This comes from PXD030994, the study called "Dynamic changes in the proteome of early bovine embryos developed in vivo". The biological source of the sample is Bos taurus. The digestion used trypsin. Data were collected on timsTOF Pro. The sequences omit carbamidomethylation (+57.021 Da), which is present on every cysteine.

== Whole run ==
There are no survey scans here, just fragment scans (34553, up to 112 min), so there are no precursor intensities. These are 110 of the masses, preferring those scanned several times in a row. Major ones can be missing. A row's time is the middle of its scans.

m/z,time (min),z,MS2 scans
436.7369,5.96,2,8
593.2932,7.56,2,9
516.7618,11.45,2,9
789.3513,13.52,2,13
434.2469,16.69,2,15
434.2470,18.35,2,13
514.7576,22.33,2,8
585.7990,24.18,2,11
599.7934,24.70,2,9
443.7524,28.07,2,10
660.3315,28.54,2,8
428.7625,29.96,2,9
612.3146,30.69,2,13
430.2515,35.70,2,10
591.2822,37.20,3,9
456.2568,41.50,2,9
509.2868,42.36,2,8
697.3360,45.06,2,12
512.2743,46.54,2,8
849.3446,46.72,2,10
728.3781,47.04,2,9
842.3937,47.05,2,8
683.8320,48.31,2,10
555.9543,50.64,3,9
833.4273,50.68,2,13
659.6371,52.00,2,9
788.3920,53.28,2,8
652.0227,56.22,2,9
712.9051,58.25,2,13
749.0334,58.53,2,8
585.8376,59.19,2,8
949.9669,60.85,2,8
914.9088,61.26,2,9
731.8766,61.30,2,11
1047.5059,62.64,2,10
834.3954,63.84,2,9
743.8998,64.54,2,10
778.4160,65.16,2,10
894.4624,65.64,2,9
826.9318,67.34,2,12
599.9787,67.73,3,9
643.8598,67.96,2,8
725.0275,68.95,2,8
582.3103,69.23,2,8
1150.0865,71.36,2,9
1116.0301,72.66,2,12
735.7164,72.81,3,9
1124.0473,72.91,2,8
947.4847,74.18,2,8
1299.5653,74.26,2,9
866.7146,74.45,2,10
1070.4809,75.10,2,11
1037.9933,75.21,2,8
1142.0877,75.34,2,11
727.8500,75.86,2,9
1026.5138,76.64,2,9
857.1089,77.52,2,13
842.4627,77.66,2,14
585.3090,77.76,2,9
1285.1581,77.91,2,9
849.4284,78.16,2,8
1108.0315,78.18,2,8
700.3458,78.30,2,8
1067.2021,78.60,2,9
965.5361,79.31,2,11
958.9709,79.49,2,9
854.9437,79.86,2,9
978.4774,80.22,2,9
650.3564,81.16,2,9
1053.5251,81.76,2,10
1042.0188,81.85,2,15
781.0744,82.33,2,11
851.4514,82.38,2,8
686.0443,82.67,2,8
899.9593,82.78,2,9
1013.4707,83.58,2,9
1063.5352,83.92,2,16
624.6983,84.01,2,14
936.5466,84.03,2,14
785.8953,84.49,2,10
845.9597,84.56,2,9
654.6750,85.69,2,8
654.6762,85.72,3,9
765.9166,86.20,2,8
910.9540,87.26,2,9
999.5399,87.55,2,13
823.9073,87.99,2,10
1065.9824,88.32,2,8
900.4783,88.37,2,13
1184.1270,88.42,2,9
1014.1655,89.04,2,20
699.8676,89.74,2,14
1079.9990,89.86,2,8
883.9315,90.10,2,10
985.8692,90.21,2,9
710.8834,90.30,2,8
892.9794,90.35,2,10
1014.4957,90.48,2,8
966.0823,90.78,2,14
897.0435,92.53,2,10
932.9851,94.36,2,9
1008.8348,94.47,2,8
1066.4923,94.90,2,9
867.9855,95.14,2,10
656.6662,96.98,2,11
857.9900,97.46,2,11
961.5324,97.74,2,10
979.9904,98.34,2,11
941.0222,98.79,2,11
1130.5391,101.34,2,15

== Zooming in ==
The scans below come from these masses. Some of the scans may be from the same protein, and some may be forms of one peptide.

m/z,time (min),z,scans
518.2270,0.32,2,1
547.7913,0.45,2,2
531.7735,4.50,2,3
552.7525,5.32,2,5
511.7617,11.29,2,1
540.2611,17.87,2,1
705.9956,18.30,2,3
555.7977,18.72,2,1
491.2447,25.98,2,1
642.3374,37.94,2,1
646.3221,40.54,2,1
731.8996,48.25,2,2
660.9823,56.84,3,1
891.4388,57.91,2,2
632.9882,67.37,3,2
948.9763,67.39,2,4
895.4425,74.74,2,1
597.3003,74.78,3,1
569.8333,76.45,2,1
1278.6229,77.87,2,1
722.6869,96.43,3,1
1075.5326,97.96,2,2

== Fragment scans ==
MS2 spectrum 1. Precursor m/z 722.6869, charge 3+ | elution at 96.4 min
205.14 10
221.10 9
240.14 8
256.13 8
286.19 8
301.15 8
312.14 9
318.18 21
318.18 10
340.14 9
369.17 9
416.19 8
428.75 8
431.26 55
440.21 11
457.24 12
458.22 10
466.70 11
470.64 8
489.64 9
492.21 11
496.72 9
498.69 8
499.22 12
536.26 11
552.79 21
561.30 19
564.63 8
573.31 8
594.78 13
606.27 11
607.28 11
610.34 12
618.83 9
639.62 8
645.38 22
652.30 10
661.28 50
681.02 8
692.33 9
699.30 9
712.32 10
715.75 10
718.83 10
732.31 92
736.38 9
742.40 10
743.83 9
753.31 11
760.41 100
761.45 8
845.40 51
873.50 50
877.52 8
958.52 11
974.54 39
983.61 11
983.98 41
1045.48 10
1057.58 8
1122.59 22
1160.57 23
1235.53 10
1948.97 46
Peak annotations:
- y7, 760.41
- y4, 431.26
- int PAAEEY, 661.28
- y8, 873.50
- y18-17, 1948.97
- y9, 974.54
- y6, 645.38
- y10-17^2, 552.79
- y3, 318.18
- y10^2, 561.30
- b5, 440.21
- b10, 1045.48
- y7-18, 742.40
- b4, 369.17
- y10-64, 1057.58
- y3-17, 301.15
Likeliest peptide: AEPAAEEYALM(ox)TIDTIINGK, probability 0.90
Source protein: Glutamate--cysteine ligase (GCLC, A0A3Q1LUC8)

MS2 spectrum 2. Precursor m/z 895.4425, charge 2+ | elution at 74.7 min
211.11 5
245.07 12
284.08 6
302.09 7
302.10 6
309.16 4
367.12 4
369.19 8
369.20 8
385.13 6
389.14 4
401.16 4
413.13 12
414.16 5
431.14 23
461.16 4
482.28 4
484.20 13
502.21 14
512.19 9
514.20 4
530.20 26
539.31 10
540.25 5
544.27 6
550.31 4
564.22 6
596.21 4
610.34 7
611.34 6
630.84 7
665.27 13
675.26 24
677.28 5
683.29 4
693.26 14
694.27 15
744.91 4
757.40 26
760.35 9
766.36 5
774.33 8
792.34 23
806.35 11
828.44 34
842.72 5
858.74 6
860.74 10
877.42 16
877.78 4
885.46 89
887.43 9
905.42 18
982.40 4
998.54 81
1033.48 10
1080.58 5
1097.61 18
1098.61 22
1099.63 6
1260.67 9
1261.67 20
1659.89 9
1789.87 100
Peak annotations:
- parent, 1789.87
- y9, 885.46
- y10, 998.54
- y8, 828.44
- y7, 757.40
- b5, 530.20
- b6-18, 675.26
- b4, 431.14
- b7, 792.34
- y11+i, 1098.61
- b8, 905.42
- y11, 1097.61
- a8, 877.42
- b6, 693.26
- a5, 502.21
- a6, 665.27
- int DE, 245.07
- b4-18, 413.13
- y5, 539.31
- b10, 1033.48
- b5-18, 512.19
- y12, 1260.67
- b7-18, 774.33
- y3, 369.20
- y6, 610.34
- y12^2, 630.84
- b3, 302.10
- b3-18, 284.08
- y11-17, 1080.58
- y4, 482.28
- y14^2, 744.91
Likeliest peptide: EGDEVYVLGAFAGLHGR, probability 0.99
Source protein: Vanin 2 (VNN2, F1N3U5)

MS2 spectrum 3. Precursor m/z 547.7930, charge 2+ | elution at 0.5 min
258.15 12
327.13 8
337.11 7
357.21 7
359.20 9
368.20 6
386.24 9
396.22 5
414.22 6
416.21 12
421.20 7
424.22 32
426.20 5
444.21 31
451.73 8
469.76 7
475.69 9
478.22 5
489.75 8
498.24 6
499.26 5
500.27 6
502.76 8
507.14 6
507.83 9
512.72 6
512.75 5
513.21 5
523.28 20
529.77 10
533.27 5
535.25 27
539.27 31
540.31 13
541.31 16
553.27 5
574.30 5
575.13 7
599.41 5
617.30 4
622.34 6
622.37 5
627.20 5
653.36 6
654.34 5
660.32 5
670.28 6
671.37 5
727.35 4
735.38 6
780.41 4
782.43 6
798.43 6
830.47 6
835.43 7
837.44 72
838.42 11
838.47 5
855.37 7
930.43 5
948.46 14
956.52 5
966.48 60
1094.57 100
Peak annotations:
- parent, 1094.57
- y9, 837.44
- y10, 966.48
- y4, 424.22
- parent-17^2, 539.27
- y5, 523.28
- b10, 948.46
- b2, 258.15
- int GTVV, 357.21
- b7-18, 653.36
- y6, 622.37
- b7, 671.37
- b7-17, 654.34
- y8, 780.41
Likeliest peptide: KEGGTVVYGGK, probability 0.99
Source protein: Alpha-aminoadipic semialdehyde dehydrogenase (ALDH7A1, Q2KJC9)

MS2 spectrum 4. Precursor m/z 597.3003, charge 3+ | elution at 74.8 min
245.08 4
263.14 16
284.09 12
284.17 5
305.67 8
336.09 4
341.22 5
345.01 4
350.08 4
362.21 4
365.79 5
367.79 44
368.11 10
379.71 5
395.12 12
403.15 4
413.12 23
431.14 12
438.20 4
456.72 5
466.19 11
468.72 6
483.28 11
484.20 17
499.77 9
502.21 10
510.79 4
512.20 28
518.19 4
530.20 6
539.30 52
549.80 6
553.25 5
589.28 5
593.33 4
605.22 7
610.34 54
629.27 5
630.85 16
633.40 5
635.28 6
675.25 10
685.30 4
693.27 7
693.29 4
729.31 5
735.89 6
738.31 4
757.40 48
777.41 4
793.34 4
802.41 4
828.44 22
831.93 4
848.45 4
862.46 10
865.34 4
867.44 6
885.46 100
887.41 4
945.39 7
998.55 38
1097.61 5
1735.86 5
Same neutral mass as scan 2, in a different charge state and at about the same time. Shared peaks include scan 2's y5, y6, y7, y8, y9, y10, y11 and y12^2.
Peak annotations:
- y9, 885.46
- y6, 610.34
- y5, 539.30
- y7, 757.40
- y10, 998.55
- b5-18, 512.20
- b4-18, 413.12
- y8, 828.44
- y12^2, 630.85
- int VY, 263.14
- b4, 431.14
- b3-18, 284.09
- a5, 502.21
- b6-18, 675.25
- y10^2, 499.77
- y6^2, 305.67
- b6, 693.27
- b5, 530.20
- y14-18^2, 735.89
- y11, 1097.61
- b8-18, 887.41
- int DE, 245.08
- int VYV, 362.21
- y15^2, 802.41
Likeliest peptide: EGDEVYVLGAFAGLHGR, probability 0.99
Source protein: Vanin 2 (VNN2, F1N3U5)

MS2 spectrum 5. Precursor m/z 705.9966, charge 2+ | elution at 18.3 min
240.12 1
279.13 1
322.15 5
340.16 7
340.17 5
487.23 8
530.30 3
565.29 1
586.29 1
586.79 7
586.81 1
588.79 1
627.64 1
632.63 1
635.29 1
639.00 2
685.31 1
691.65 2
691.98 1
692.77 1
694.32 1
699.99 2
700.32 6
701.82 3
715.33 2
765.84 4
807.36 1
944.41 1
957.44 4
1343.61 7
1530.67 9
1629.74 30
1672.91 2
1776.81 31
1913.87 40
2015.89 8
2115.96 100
Peak annotations: none made
Likeliest peptide: no peptide assigned

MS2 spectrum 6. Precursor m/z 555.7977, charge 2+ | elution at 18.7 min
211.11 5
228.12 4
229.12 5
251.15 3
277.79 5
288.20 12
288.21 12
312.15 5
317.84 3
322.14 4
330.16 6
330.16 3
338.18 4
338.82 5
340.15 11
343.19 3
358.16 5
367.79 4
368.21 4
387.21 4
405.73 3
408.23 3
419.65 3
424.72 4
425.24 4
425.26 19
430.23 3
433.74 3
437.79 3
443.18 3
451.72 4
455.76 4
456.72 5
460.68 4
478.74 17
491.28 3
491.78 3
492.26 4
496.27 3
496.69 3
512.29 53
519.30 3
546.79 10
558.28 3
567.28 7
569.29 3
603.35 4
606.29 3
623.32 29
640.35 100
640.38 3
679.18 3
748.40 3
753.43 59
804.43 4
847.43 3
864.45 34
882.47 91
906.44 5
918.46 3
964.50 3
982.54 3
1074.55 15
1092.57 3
Peak annotations:
- y5, 640.35
- y7, 882.47
- y6, 753.43
- y4, 512.29
- y7-18, 864.45
- y5-17, 623.32
- y3, 425.26
- y2, 288.20
- b3-18, 340.15
- parent-18^2, 546.79
- b2, 229.12
- b3, 358.16
- b2-18, 211.11
- int SHL, 338.18
- y6-18^2, 368.21
- int HL, 251.15
- y8^2, 491.28
- y8-17, 964.50
- y3-17, 408.23
- b8-18, 918.46
- a3, 330.16
Likeliest peptide: EVEIQSHLR, probability 0.99
Source protein: Aurora kinase A (AURKA, Q2TA06)

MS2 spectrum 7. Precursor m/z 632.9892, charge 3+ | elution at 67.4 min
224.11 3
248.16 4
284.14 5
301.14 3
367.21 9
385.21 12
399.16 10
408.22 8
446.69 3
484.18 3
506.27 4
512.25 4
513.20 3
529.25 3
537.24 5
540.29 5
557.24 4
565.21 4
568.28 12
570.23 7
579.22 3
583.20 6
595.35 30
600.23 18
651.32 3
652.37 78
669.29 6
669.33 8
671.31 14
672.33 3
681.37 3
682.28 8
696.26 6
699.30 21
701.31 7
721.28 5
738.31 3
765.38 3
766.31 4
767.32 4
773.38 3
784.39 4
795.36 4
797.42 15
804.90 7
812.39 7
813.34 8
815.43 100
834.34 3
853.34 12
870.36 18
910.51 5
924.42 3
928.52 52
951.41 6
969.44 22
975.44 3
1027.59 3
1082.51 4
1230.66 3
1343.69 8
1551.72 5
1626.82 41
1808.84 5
Peak annotations:
- y7, 815.43
- y6, 652.37
- y8, 928.52
- y14, 1626.82
- y5, 595.35
- b9, 969.44
- int PWDSNV, 699.30
- int PWDSN, 600.23
- b8, 870.36
- y7-18, 797.42
- y3, 385.21
- b8-17, 853.34
- int PWD, 399.16
- y3-18, 367.21
- y12, 1343.69
- y7^2, 408.22
- y14-18^2, 804.90
- b6, 669.29
- b5-17, 537.24
- y8-18, 910.51
- int PW, 284.14
- y2, 248.16
- b10, 1082.51
- y9, 1027.59
- b7-18, 738.31
- int NPWD, 513.20
- y13^2, 765.38
Likeliest peptide: VGNPWDSNVLYGPLHTK, probability 0.99
Source protein: Alpha-aminoadipic semialdehyde dehydrogenase (ALDH7A1, Q2KJC9)

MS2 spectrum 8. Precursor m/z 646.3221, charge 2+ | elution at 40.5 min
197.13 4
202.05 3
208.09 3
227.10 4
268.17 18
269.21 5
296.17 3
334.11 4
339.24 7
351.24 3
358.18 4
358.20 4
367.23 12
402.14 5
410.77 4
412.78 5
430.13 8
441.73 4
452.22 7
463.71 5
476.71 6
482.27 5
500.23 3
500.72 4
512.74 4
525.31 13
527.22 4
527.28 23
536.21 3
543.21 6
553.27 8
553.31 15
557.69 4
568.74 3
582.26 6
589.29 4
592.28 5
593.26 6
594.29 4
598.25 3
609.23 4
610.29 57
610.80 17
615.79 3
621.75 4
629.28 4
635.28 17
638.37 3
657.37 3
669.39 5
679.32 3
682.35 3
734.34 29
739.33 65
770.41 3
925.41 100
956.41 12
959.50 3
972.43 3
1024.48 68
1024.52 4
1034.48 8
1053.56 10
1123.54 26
Peak annotations:
- y7, 925.41
- y8, 1024.48
- y6, 739.33
- y5, 610.29
- y9, 1123.54
- b3, 268.17
- y10^2, 610.80
- b5, 553.31
- a5, 525.31
- b4, 367.23
- y4, 553.27
- a4, 339.24
- y3, 452.22
- y5-17, 593.26
- int PVVW, 482.27
- y5-18, 592.28
- y8^2, 512.74
- int PV, 197.13
- b6, 682.35
Likeliest peptide: APVVWEGTYNR, probability 0.99
Source protein: N-acetyllactosaminide alpha-1,3-galactosyltransferase (GGTA1, P14769)

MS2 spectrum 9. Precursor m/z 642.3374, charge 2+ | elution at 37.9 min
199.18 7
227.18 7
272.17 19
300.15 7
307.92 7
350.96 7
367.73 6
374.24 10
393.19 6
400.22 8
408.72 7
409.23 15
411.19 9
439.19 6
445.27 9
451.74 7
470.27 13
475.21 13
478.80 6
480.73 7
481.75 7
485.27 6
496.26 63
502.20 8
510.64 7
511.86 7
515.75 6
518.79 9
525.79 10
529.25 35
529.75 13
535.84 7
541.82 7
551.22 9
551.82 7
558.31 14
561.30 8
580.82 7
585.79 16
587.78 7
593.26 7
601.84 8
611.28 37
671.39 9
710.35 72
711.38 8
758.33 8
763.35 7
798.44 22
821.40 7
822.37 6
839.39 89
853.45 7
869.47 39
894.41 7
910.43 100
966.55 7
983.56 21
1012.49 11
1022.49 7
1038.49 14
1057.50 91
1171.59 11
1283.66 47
Peak annotations:
- y8, 910.43
- y9, 1057.50
- y7, 839.39
- y6, 710.35
- y4, 496.26
- parent, 1283.66
- y5, 611.28
- y9^2, 529.25
- y2, 272.17
- y10^2, 585.79
- y3, 409.23
- b9, 1012.49
- b3, 374.24
- b4, 445.27
- y7-18^2, 411.19
- b2, 227.18
- y7-18, 821.40
- a2, 199.18
- int VDSH, 439.19
- y7-17, 822.37
Likeliest peptide: ILFAEVDSHPR, probability 0.99
Source protein: Vanin 2 (VNN2, F1N3U5)

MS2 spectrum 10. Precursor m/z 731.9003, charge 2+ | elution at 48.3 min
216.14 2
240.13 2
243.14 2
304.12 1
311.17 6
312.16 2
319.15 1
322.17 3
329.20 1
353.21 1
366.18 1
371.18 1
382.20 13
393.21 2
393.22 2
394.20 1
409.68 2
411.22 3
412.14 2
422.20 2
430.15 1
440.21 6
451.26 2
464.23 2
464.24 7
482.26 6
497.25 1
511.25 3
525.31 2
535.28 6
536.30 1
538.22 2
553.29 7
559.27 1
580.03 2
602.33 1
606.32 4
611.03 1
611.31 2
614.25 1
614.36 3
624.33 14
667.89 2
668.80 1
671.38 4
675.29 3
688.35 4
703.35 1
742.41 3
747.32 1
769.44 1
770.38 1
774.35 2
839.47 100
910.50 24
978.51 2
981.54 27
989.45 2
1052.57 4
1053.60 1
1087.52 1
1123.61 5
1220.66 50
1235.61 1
Peak annotations:
- y9, 839.47
- y14, 1220.66
- y11, 981.54
- y10, 910.50
- b7, 624.33
- int PAAAA, 382.20
- b5-18, 464.24
- b6, 553.29
- int PAAA, 311.17
- b6-18, 535.28
- b5, 482.26
- y13, 1123.61
- y7, 671.38
- b7-18, 606.32
- y12, 1052.57
- b3-18, 322.17
- y8, 742.41
- y6, 614.36
- b4, 411.22
- b2, 243.14
- b4-18, 393.21
- int PAA, 240.13
- y14-17^2, 602.33
Likeliest peptide: ELPAAAAPAGPASLAR, probability 0.99
Source protein: 6-phosphogluconolactonase (PGLS, Q2TBQ8)

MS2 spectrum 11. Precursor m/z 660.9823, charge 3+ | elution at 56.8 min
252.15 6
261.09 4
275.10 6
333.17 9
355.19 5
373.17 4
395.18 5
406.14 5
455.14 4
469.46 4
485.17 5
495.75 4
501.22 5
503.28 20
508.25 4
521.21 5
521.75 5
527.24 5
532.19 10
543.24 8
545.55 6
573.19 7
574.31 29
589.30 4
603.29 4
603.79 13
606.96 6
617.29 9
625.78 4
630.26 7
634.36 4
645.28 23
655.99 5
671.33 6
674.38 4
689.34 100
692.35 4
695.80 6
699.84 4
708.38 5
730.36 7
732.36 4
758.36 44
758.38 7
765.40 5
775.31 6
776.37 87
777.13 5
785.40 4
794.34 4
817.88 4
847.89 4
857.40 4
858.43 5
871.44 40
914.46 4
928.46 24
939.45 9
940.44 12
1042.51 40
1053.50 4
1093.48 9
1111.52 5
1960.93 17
Peak annotations:
- y7, 689.34
- y8, 776.37
- b6, 758.36
- b7, 871.44
- b9, 1042.51
- y6, 574.31
- b8, 928.46
- b5, 645.28
- y5, 503.28
- y12-17^2, 603.79
- b4, 532.19
- y9, 939.45
- y3, 333.17
- y11-17, 1093.48
- a6, 730.36
- y5^2, 252.15
- y7-18, 671.33
- b12-17^2, 695.80
- b9^2, 521.75
- y10^2, 527.24
- int SDAV, 373.17
- b10^2, 603.29
- y10, 1053.50
- y15-17^2, 785.40
Likeliest peptide: AYCHILLGNYSDAVADAK, probability 0.99
Source protein: Protein SGT1 homolog (SUGT1, Q2KIK0)

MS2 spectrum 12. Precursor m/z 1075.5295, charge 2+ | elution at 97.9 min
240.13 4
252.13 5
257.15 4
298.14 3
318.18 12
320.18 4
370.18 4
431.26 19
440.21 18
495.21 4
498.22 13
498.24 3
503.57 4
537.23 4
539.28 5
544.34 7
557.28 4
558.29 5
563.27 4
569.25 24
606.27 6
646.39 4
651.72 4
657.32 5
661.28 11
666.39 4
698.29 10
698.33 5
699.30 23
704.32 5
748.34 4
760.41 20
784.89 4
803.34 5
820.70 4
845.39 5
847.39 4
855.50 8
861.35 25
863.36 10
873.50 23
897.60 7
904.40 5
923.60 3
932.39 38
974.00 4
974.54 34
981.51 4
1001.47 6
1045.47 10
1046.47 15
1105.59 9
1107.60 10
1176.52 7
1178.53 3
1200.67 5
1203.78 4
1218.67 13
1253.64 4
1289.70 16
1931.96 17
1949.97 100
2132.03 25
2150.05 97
Against scan 1, this peptide measures about 15.99 Da lighter. Shared peaks include scan 1's b5, b10, y3, y4, y7, y8 and y9.
Peak annotations:
- y18, 1949.97
- parent, 2150.05
- b9, 932.39
- y9, 974.54
- b8, 861.35
- b6, 569.25
- y8, 873.50
- y7, 760.41
- y4, 431.26
- b5, 440.21
- y18-18, 1931.96
- y12, 1289.70
- y11, 1218.67
- int PAAEE, 498.22
- y3, 318.18
- int PAAEEY, 661.28
- b7, 698.29
- b10, 1045.47
- y10, 1105.59
- y8-18, 855.50
- b11, 1176.52
- y5, 544.34
- y11-18, 1200.67
- a9, 904.40
- int PAA, 240.13
- b3, 298.14
Likeliest peptide: AEPAAEEYALMTIDTIINGK, probability 0.99
Source protein: Glutamate--cysteine ligase (GCLC, A0A3Q1LUC8)

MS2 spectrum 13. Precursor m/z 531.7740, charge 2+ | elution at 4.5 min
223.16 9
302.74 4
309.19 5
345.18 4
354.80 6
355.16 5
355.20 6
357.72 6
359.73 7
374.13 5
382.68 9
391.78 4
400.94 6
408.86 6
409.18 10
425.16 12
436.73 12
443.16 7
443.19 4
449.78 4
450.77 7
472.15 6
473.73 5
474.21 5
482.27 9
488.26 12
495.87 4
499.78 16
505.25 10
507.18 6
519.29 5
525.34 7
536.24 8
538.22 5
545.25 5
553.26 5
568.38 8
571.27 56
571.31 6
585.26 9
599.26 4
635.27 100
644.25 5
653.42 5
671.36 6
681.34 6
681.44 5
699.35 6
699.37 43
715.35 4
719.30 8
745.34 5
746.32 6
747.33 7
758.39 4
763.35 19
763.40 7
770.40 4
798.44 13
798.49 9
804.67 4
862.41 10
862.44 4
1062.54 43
Peak annotations:
- y5, 635.27
- y6-64, 699.37
- y6, 763.35
- parent-64^2, 499.78
- y8^2, 488.26
- y3, 409.18
- b5, 525.34
- int KPE, 355.20
- y4, 538.22
- y6-18, 745.34
- y3-64, 345.18
- y7, 862.44
Likeliest peptide: SLVKPEM(ox)DK, probability 0.99
Source protein: Nuclear autoantigenic sperm protein (NASP, Q2T9P4)

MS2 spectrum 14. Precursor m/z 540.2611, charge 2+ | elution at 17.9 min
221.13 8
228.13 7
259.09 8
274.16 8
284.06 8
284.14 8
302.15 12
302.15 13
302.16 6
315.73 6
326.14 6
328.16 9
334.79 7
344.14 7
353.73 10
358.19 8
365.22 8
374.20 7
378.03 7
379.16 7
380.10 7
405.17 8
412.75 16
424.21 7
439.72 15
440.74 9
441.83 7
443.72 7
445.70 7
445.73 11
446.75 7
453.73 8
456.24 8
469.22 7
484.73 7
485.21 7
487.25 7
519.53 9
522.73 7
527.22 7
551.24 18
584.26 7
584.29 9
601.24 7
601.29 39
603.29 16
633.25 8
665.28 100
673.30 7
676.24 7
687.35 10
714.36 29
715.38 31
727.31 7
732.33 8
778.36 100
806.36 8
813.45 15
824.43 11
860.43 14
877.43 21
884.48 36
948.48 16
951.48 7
Peak annotations:
- y6, 778.36
- y5, 665.28
- y5-64, 601.29
- y7, 877.43
- y4, 551.24
- y8, 948.48
- b3, 302.15
- b3-18, 284.14
- a3, 274.16
- int VLNE, 456.24
- y3-17, 405.17
Likeliest peptide: MAVLNEQM(ox)K, probability 0.99
Source protein: Nuclear autoantigenic sperm protein (NASP, Q2T9P4)

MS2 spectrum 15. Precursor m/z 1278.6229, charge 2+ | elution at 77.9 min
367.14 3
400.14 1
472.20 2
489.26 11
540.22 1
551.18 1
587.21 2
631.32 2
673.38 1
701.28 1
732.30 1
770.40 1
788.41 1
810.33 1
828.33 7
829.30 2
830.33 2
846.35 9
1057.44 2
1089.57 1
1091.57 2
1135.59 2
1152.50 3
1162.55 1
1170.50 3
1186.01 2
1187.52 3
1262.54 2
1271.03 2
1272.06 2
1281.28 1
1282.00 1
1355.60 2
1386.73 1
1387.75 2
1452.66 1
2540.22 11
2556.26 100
Peak annotations:
- parent, 2556.26
- y5, 489.26
- b8, 846.35
- b8-18, 828.33
- b11, 1170.50
- b11-18, 1152.50
- b10, 1057.44
- b8-17, 829.30
- y14, 1386.73
- b7, 732.30
- y8, 788.41
- b5-18, 540.22
- y8-18, 770.40
- y11, 1089.57
- y7, 673.38
Likeliest peptide: LEDAESSNPNLPSLLSTDALPSASK, probability 0.90
Source protein: Histone chaperone ASF1A (ASF1A, Q2KIG1)

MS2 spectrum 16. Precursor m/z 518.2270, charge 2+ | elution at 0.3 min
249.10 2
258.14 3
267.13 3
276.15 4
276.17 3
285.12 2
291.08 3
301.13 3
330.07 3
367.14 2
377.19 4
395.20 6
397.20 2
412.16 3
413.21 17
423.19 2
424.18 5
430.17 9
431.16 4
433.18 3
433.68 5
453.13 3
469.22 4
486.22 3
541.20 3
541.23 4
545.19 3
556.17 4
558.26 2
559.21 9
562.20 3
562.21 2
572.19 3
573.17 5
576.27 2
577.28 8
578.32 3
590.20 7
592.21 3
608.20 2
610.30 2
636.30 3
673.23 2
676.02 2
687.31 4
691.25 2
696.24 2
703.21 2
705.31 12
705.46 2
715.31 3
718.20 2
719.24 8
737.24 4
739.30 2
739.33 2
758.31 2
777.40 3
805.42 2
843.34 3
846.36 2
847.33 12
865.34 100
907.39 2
Peak annotations:
- y6, 865.34
- y3, 413.21
- y5, 705.31
- y6-18, 847.33
- int EYH, 430.17
- int EYHE, 559.21
- int CEYH, 590.20
- y3-18, 395.20
- y6-18^2, 424.18
- y5-18, 687.31
- y2, 276.15
- int YH, 301.13
- y6^2, 433.18
- y2-18, 258.14
- y4-18, 558.26
- y4, 576.27
Likeliest peptide: GICEYHEK, probability 0.99
Source protein: Protein SGT1 homolog (SUGT1, Q2KIK0)

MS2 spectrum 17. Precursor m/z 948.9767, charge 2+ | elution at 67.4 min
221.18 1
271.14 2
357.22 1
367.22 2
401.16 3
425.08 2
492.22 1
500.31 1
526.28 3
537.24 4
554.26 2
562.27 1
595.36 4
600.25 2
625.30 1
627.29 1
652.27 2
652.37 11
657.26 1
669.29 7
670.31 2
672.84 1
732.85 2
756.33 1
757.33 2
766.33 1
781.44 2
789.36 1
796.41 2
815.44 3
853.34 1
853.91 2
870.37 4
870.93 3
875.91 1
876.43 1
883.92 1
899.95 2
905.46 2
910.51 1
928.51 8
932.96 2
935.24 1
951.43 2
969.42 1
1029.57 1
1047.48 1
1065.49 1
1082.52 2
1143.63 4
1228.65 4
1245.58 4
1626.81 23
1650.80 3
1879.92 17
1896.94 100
The same neutral mass as scan 7, at another charge and at about the same time. The peaks in common include that scan's b8, b9, b10, y5, y6, y7, y8 and y14.
Peak annotations:
- parent, 1896.94
- y14, 1626.81
- y6, 652.37
- y8, 928.51
- b6, 669.29
- y11, 1228.65
- b8, 870.37
- y5, 595.36
- b5-17, 537.24
- b11, 1245.58
- y15^2, 870.93
- y7, 815.44
- b5, 554.26
- b10, 1082.52
- b6-17, 652.27
- b9-18, 951.43
- b3, 271.14
- b16^2, 875.91
- b10-17, 1065.49
- b9, 969.42
- b8-17, 853.34
- b7, 756.33
- y8-18, 910.51
Likeliest peptide: VGNPWDSNVLYGPLHTK, probability 0.99
Source protein: Alpha-aminoadipic semialdehyde dehydrogenase (ALDH7A1, Q2KJC9)

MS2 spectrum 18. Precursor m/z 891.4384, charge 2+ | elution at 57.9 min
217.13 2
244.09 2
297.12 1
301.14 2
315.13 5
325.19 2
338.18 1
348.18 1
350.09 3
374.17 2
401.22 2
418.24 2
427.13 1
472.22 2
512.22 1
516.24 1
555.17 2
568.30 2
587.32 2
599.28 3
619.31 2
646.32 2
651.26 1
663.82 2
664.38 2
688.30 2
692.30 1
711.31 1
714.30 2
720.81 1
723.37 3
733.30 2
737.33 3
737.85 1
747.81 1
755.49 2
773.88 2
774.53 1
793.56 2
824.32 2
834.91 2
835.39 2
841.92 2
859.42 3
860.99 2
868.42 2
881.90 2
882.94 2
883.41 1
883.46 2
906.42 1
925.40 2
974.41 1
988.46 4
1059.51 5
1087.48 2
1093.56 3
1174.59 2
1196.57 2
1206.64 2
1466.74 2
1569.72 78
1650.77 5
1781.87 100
Peak annotations:
- parent, 1781.87
- y13, 1569.72
- y14-18, 1650.77
- y9, 1059.51
- y8, 988.46
- y7, 859.42
- b6, 723.37
- int PFE, 374.17
- y10, 1196.57
- parent-17^2, 882.94
- y14^2, 834.91
- b5-18, 568.30
- y2, 338.18
- int PFEHAE, 711.31
Likeliest peptide: LVPFEHAESTYGLYR, probability 0.99
Source protein: 6-phosphogluconolactonase (PGLS, Q2TBQ8)

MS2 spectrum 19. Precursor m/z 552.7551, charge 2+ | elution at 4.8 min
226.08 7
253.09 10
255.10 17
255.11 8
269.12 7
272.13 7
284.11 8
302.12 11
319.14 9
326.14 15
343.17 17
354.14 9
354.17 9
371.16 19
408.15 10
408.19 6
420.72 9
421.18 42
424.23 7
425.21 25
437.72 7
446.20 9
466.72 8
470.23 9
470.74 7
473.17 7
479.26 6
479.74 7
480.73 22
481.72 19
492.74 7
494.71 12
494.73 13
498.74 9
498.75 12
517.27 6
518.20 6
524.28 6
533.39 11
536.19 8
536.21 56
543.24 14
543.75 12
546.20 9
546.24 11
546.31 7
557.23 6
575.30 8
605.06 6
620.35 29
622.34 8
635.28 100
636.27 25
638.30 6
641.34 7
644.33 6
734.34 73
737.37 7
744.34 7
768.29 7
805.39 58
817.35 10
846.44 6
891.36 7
Peak annotations:
- y6, 635.28
- y7, 734.34
- y8, 805.39
- y5, 536.21
- y4, 421.18
- b5, 371.16
- a5, 343.17
- parent-18^2, 543.75
- b6, 470.23
- b5-17, 354.14
- y5-18, 518.20
Likeliest peptide: AGGNAVVDGCGK, probability 0.90
Source protein: Glutamate--cysteine ligase (GCLC, A0A3Q1LUC8)

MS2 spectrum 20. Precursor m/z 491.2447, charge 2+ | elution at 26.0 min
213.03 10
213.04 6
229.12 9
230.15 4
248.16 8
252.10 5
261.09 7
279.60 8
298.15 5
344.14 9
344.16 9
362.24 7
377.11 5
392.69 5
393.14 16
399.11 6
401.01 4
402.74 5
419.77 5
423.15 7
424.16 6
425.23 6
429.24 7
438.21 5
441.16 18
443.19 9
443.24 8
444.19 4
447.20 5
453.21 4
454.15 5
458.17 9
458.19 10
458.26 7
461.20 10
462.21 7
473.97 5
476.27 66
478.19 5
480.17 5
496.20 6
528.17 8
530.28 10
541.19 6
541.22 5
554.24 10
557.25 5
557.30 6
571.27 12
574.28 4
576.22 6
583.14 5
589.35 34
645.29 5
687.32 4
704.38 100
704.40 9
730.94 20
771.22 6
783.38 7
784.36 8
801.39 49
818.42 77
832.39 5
Peak annotations:
- y6, 704.38
- y7, 818.42
- y4, 476.27
- y7-17, 801.39
- y5, 589.35
- b3, 393.14
- int NDID, 458.19
- int DI, 229.12
- int DID, 344.14
- y2, 248.16
- y4-18, 458.26
- b2-17, 261.09
- y2-18, 230.15
Likeliest peptide: YNDIDLTK, probability 0.99
Source protein: Glutamate--cysteine ligase (GCLC, A0A3Q1LUC8)

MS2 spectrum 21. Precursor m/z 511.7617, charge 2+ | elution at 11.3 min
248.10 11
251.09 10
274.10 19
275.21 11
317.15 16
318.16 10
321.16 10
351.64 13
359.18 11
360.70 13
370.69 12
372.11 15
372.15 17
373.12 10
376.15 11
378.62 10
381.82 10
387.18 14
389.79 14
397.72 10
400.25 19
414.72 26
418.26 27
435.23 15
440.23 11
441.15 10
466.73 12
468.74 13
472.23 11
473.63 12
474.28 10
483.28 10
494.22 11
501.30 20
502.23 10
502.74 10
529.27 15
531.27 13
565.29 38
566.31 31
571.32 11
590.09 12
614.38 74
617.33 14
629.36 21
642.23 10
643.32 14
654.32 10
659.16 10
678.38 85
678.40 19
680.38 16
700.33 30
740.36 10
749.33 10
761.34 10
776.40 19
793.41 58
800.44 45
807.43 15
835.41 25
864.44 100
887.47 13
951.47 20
Peak annotations:
- y8, 864.44
- y6, 678.38
- y6-64, 614.38
- y8-64, 800.44
- y5, 565.29
- y4, 418.26
- y9, 951.47
- y5-64, 501.30
- y4-18, 400.25
- int SGE, 274.10
- y7, 807.43
- int SGEL, 387.18
- y9-64, 887.47
Likeliest peptide: ASGELM(ox)TVAK, probability 0.99
Source protein: Glutamate--cysteine ligase (GCLC, A0A3Q1LUC8)

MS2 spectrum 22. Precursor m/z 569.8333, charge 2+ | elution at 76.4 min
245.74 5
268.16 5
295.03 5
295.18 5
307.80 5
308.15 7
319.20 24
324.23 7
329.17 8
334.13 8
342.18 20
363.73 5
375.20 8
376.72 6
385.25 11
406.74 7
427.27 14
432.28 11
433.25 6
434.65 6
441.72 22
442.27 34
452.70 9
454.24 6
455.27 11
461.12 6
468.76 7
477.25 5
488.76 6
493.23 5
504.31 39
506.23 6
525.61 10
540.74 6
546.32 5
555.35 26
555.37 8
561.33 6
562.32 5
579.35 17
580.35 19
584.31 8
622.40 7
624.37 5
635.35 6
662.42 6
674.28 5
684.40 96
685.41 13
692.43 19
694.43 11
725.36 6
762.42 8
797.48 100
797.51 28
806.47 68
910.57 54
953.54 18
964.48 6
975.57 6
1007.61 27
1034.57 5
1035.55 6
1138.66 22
Peak annotations:
- y7, 797.48
- y6, 684.40
- y8, 910.57
- y9^2, 504.31
- y4, 442.27
- y9, 1007.61
- y5, 555.35
- parent, 1138.66
- b3, 342.18
- a4, 427.27
- y3, 385.25
- b4, 455.27
- b5, 584.31
- int PLI, 324.23
- int LGP, 268.16
Likeliest peptide: MPLIELGPLR, probability 0.99
Source protein: N-acetyllactosaminide alpha-1,3-galactosyltransferase (GGTA1, P14769)
Likely also present: DAFNIFLTAK [z=2] - y3 319.20, b3 334.13, y4 432.28, y5 579.35, y6 692.43, y7 806.47, y8 953.54

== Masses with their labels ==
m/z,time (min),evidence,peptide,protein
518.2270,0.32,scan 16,GICEYHEK,SUGT1
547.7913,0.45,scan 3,KEGGTVVYGGK,ALDH7A1
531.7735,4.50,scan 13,SLVKPEM(ox)DK,NASP
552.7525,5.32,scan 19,AGGNAVVDGCGK,GCLC
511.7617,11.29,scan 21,ASGELM(ox)TVAK,GCLC
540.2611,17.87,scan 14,MAVLNEQM(ox)K,NASP
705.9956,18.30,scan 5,unassigned,-
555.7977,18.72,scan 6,EVEIQSHLR,AURKA
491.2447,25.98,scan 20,YNDIDLTK,GCLC
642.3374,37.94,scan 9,ILFAEVDSHPR,VNN2
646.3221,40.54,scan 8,APVVWEGTYNR,GGTA1
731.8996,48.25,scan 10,ELPAAAAPAGPASLAR,PGLS
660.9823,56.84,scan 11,AYCHILLGNYSDAVADAK,SUGT1
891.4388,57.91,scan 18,LVPFEHAESTYGLYR,PGLS
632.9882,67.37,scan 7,VGNPWDSNVLYGPLHTK,ALDH7A1
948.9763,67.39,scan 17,VGNPWDSNVLYGPLHTK,ALDH7A1
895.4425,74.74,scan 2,EGDEVYVLGAFAGLHGR,VNN2
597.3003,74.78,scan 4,EGDEVYVLGAFAGLHGR,VNN2
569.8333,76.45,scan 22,MPLIELGPLR,GGTA1
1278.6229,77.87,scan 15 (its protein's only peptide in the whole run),LEDAESSNPNLPSLLSTDALPSASK,ASF1A (rests on one peptide)
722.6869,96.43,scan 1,AEPAAEEYALM(ox)TIDTIINGK,GCLC
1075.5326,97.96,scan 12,AEPAAEEYALMTIDTIINGK,GCLC

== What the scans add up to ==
- Scans 1, 12, 19, 20 and 21: 4 peptides of Glutamate--cysteine ligase (GCLC, A0A3Q1LUC8). These scans cover residues 304-311, 454-465, 470-489 and 528-537 of its 599 residues.
- Scans 2, 4 and 9: 2 peptides of Vanin 2 (VNN2, F1N3U5). These scans cover residues 299-309 and 377-393 of its 520 residues.
- Scans 3, 7 and 17: 2 peptides of Alpha-aminoadipic semialdehyde dehydrogenase (ALDH7A1, Q2KJC9). These scans cover residues 359-375 and 390-400 of its 539 residues.
- Scans 8 and 22: 2 peptides of N-acetyllactosaminide alpha-1,3-galactosyltransferase (GGTA1, P14769). These scans cover residues 105-115 and 173-182 of its 368 residues.
- Scans 10 and 18: 2 peptides of 6-phosphogluconolactonase (PGLS, Q2TBQ8). These scans cover residues 57-72 and 82-96 of its 258 residues.
- Scans 11 and 16: 2 peptides of Protein SGT1 homolog (SUGT1, Q2KIK0). These scans cover residues 53-70 and 87-94 of its 338 residues.
- Scans 13 and 14: 2 peptides of Nuclear autoantigenic sperm protein (NASP, Q2T9P4). These scans cover residues 164-172 and 607-615 of its 777 residues.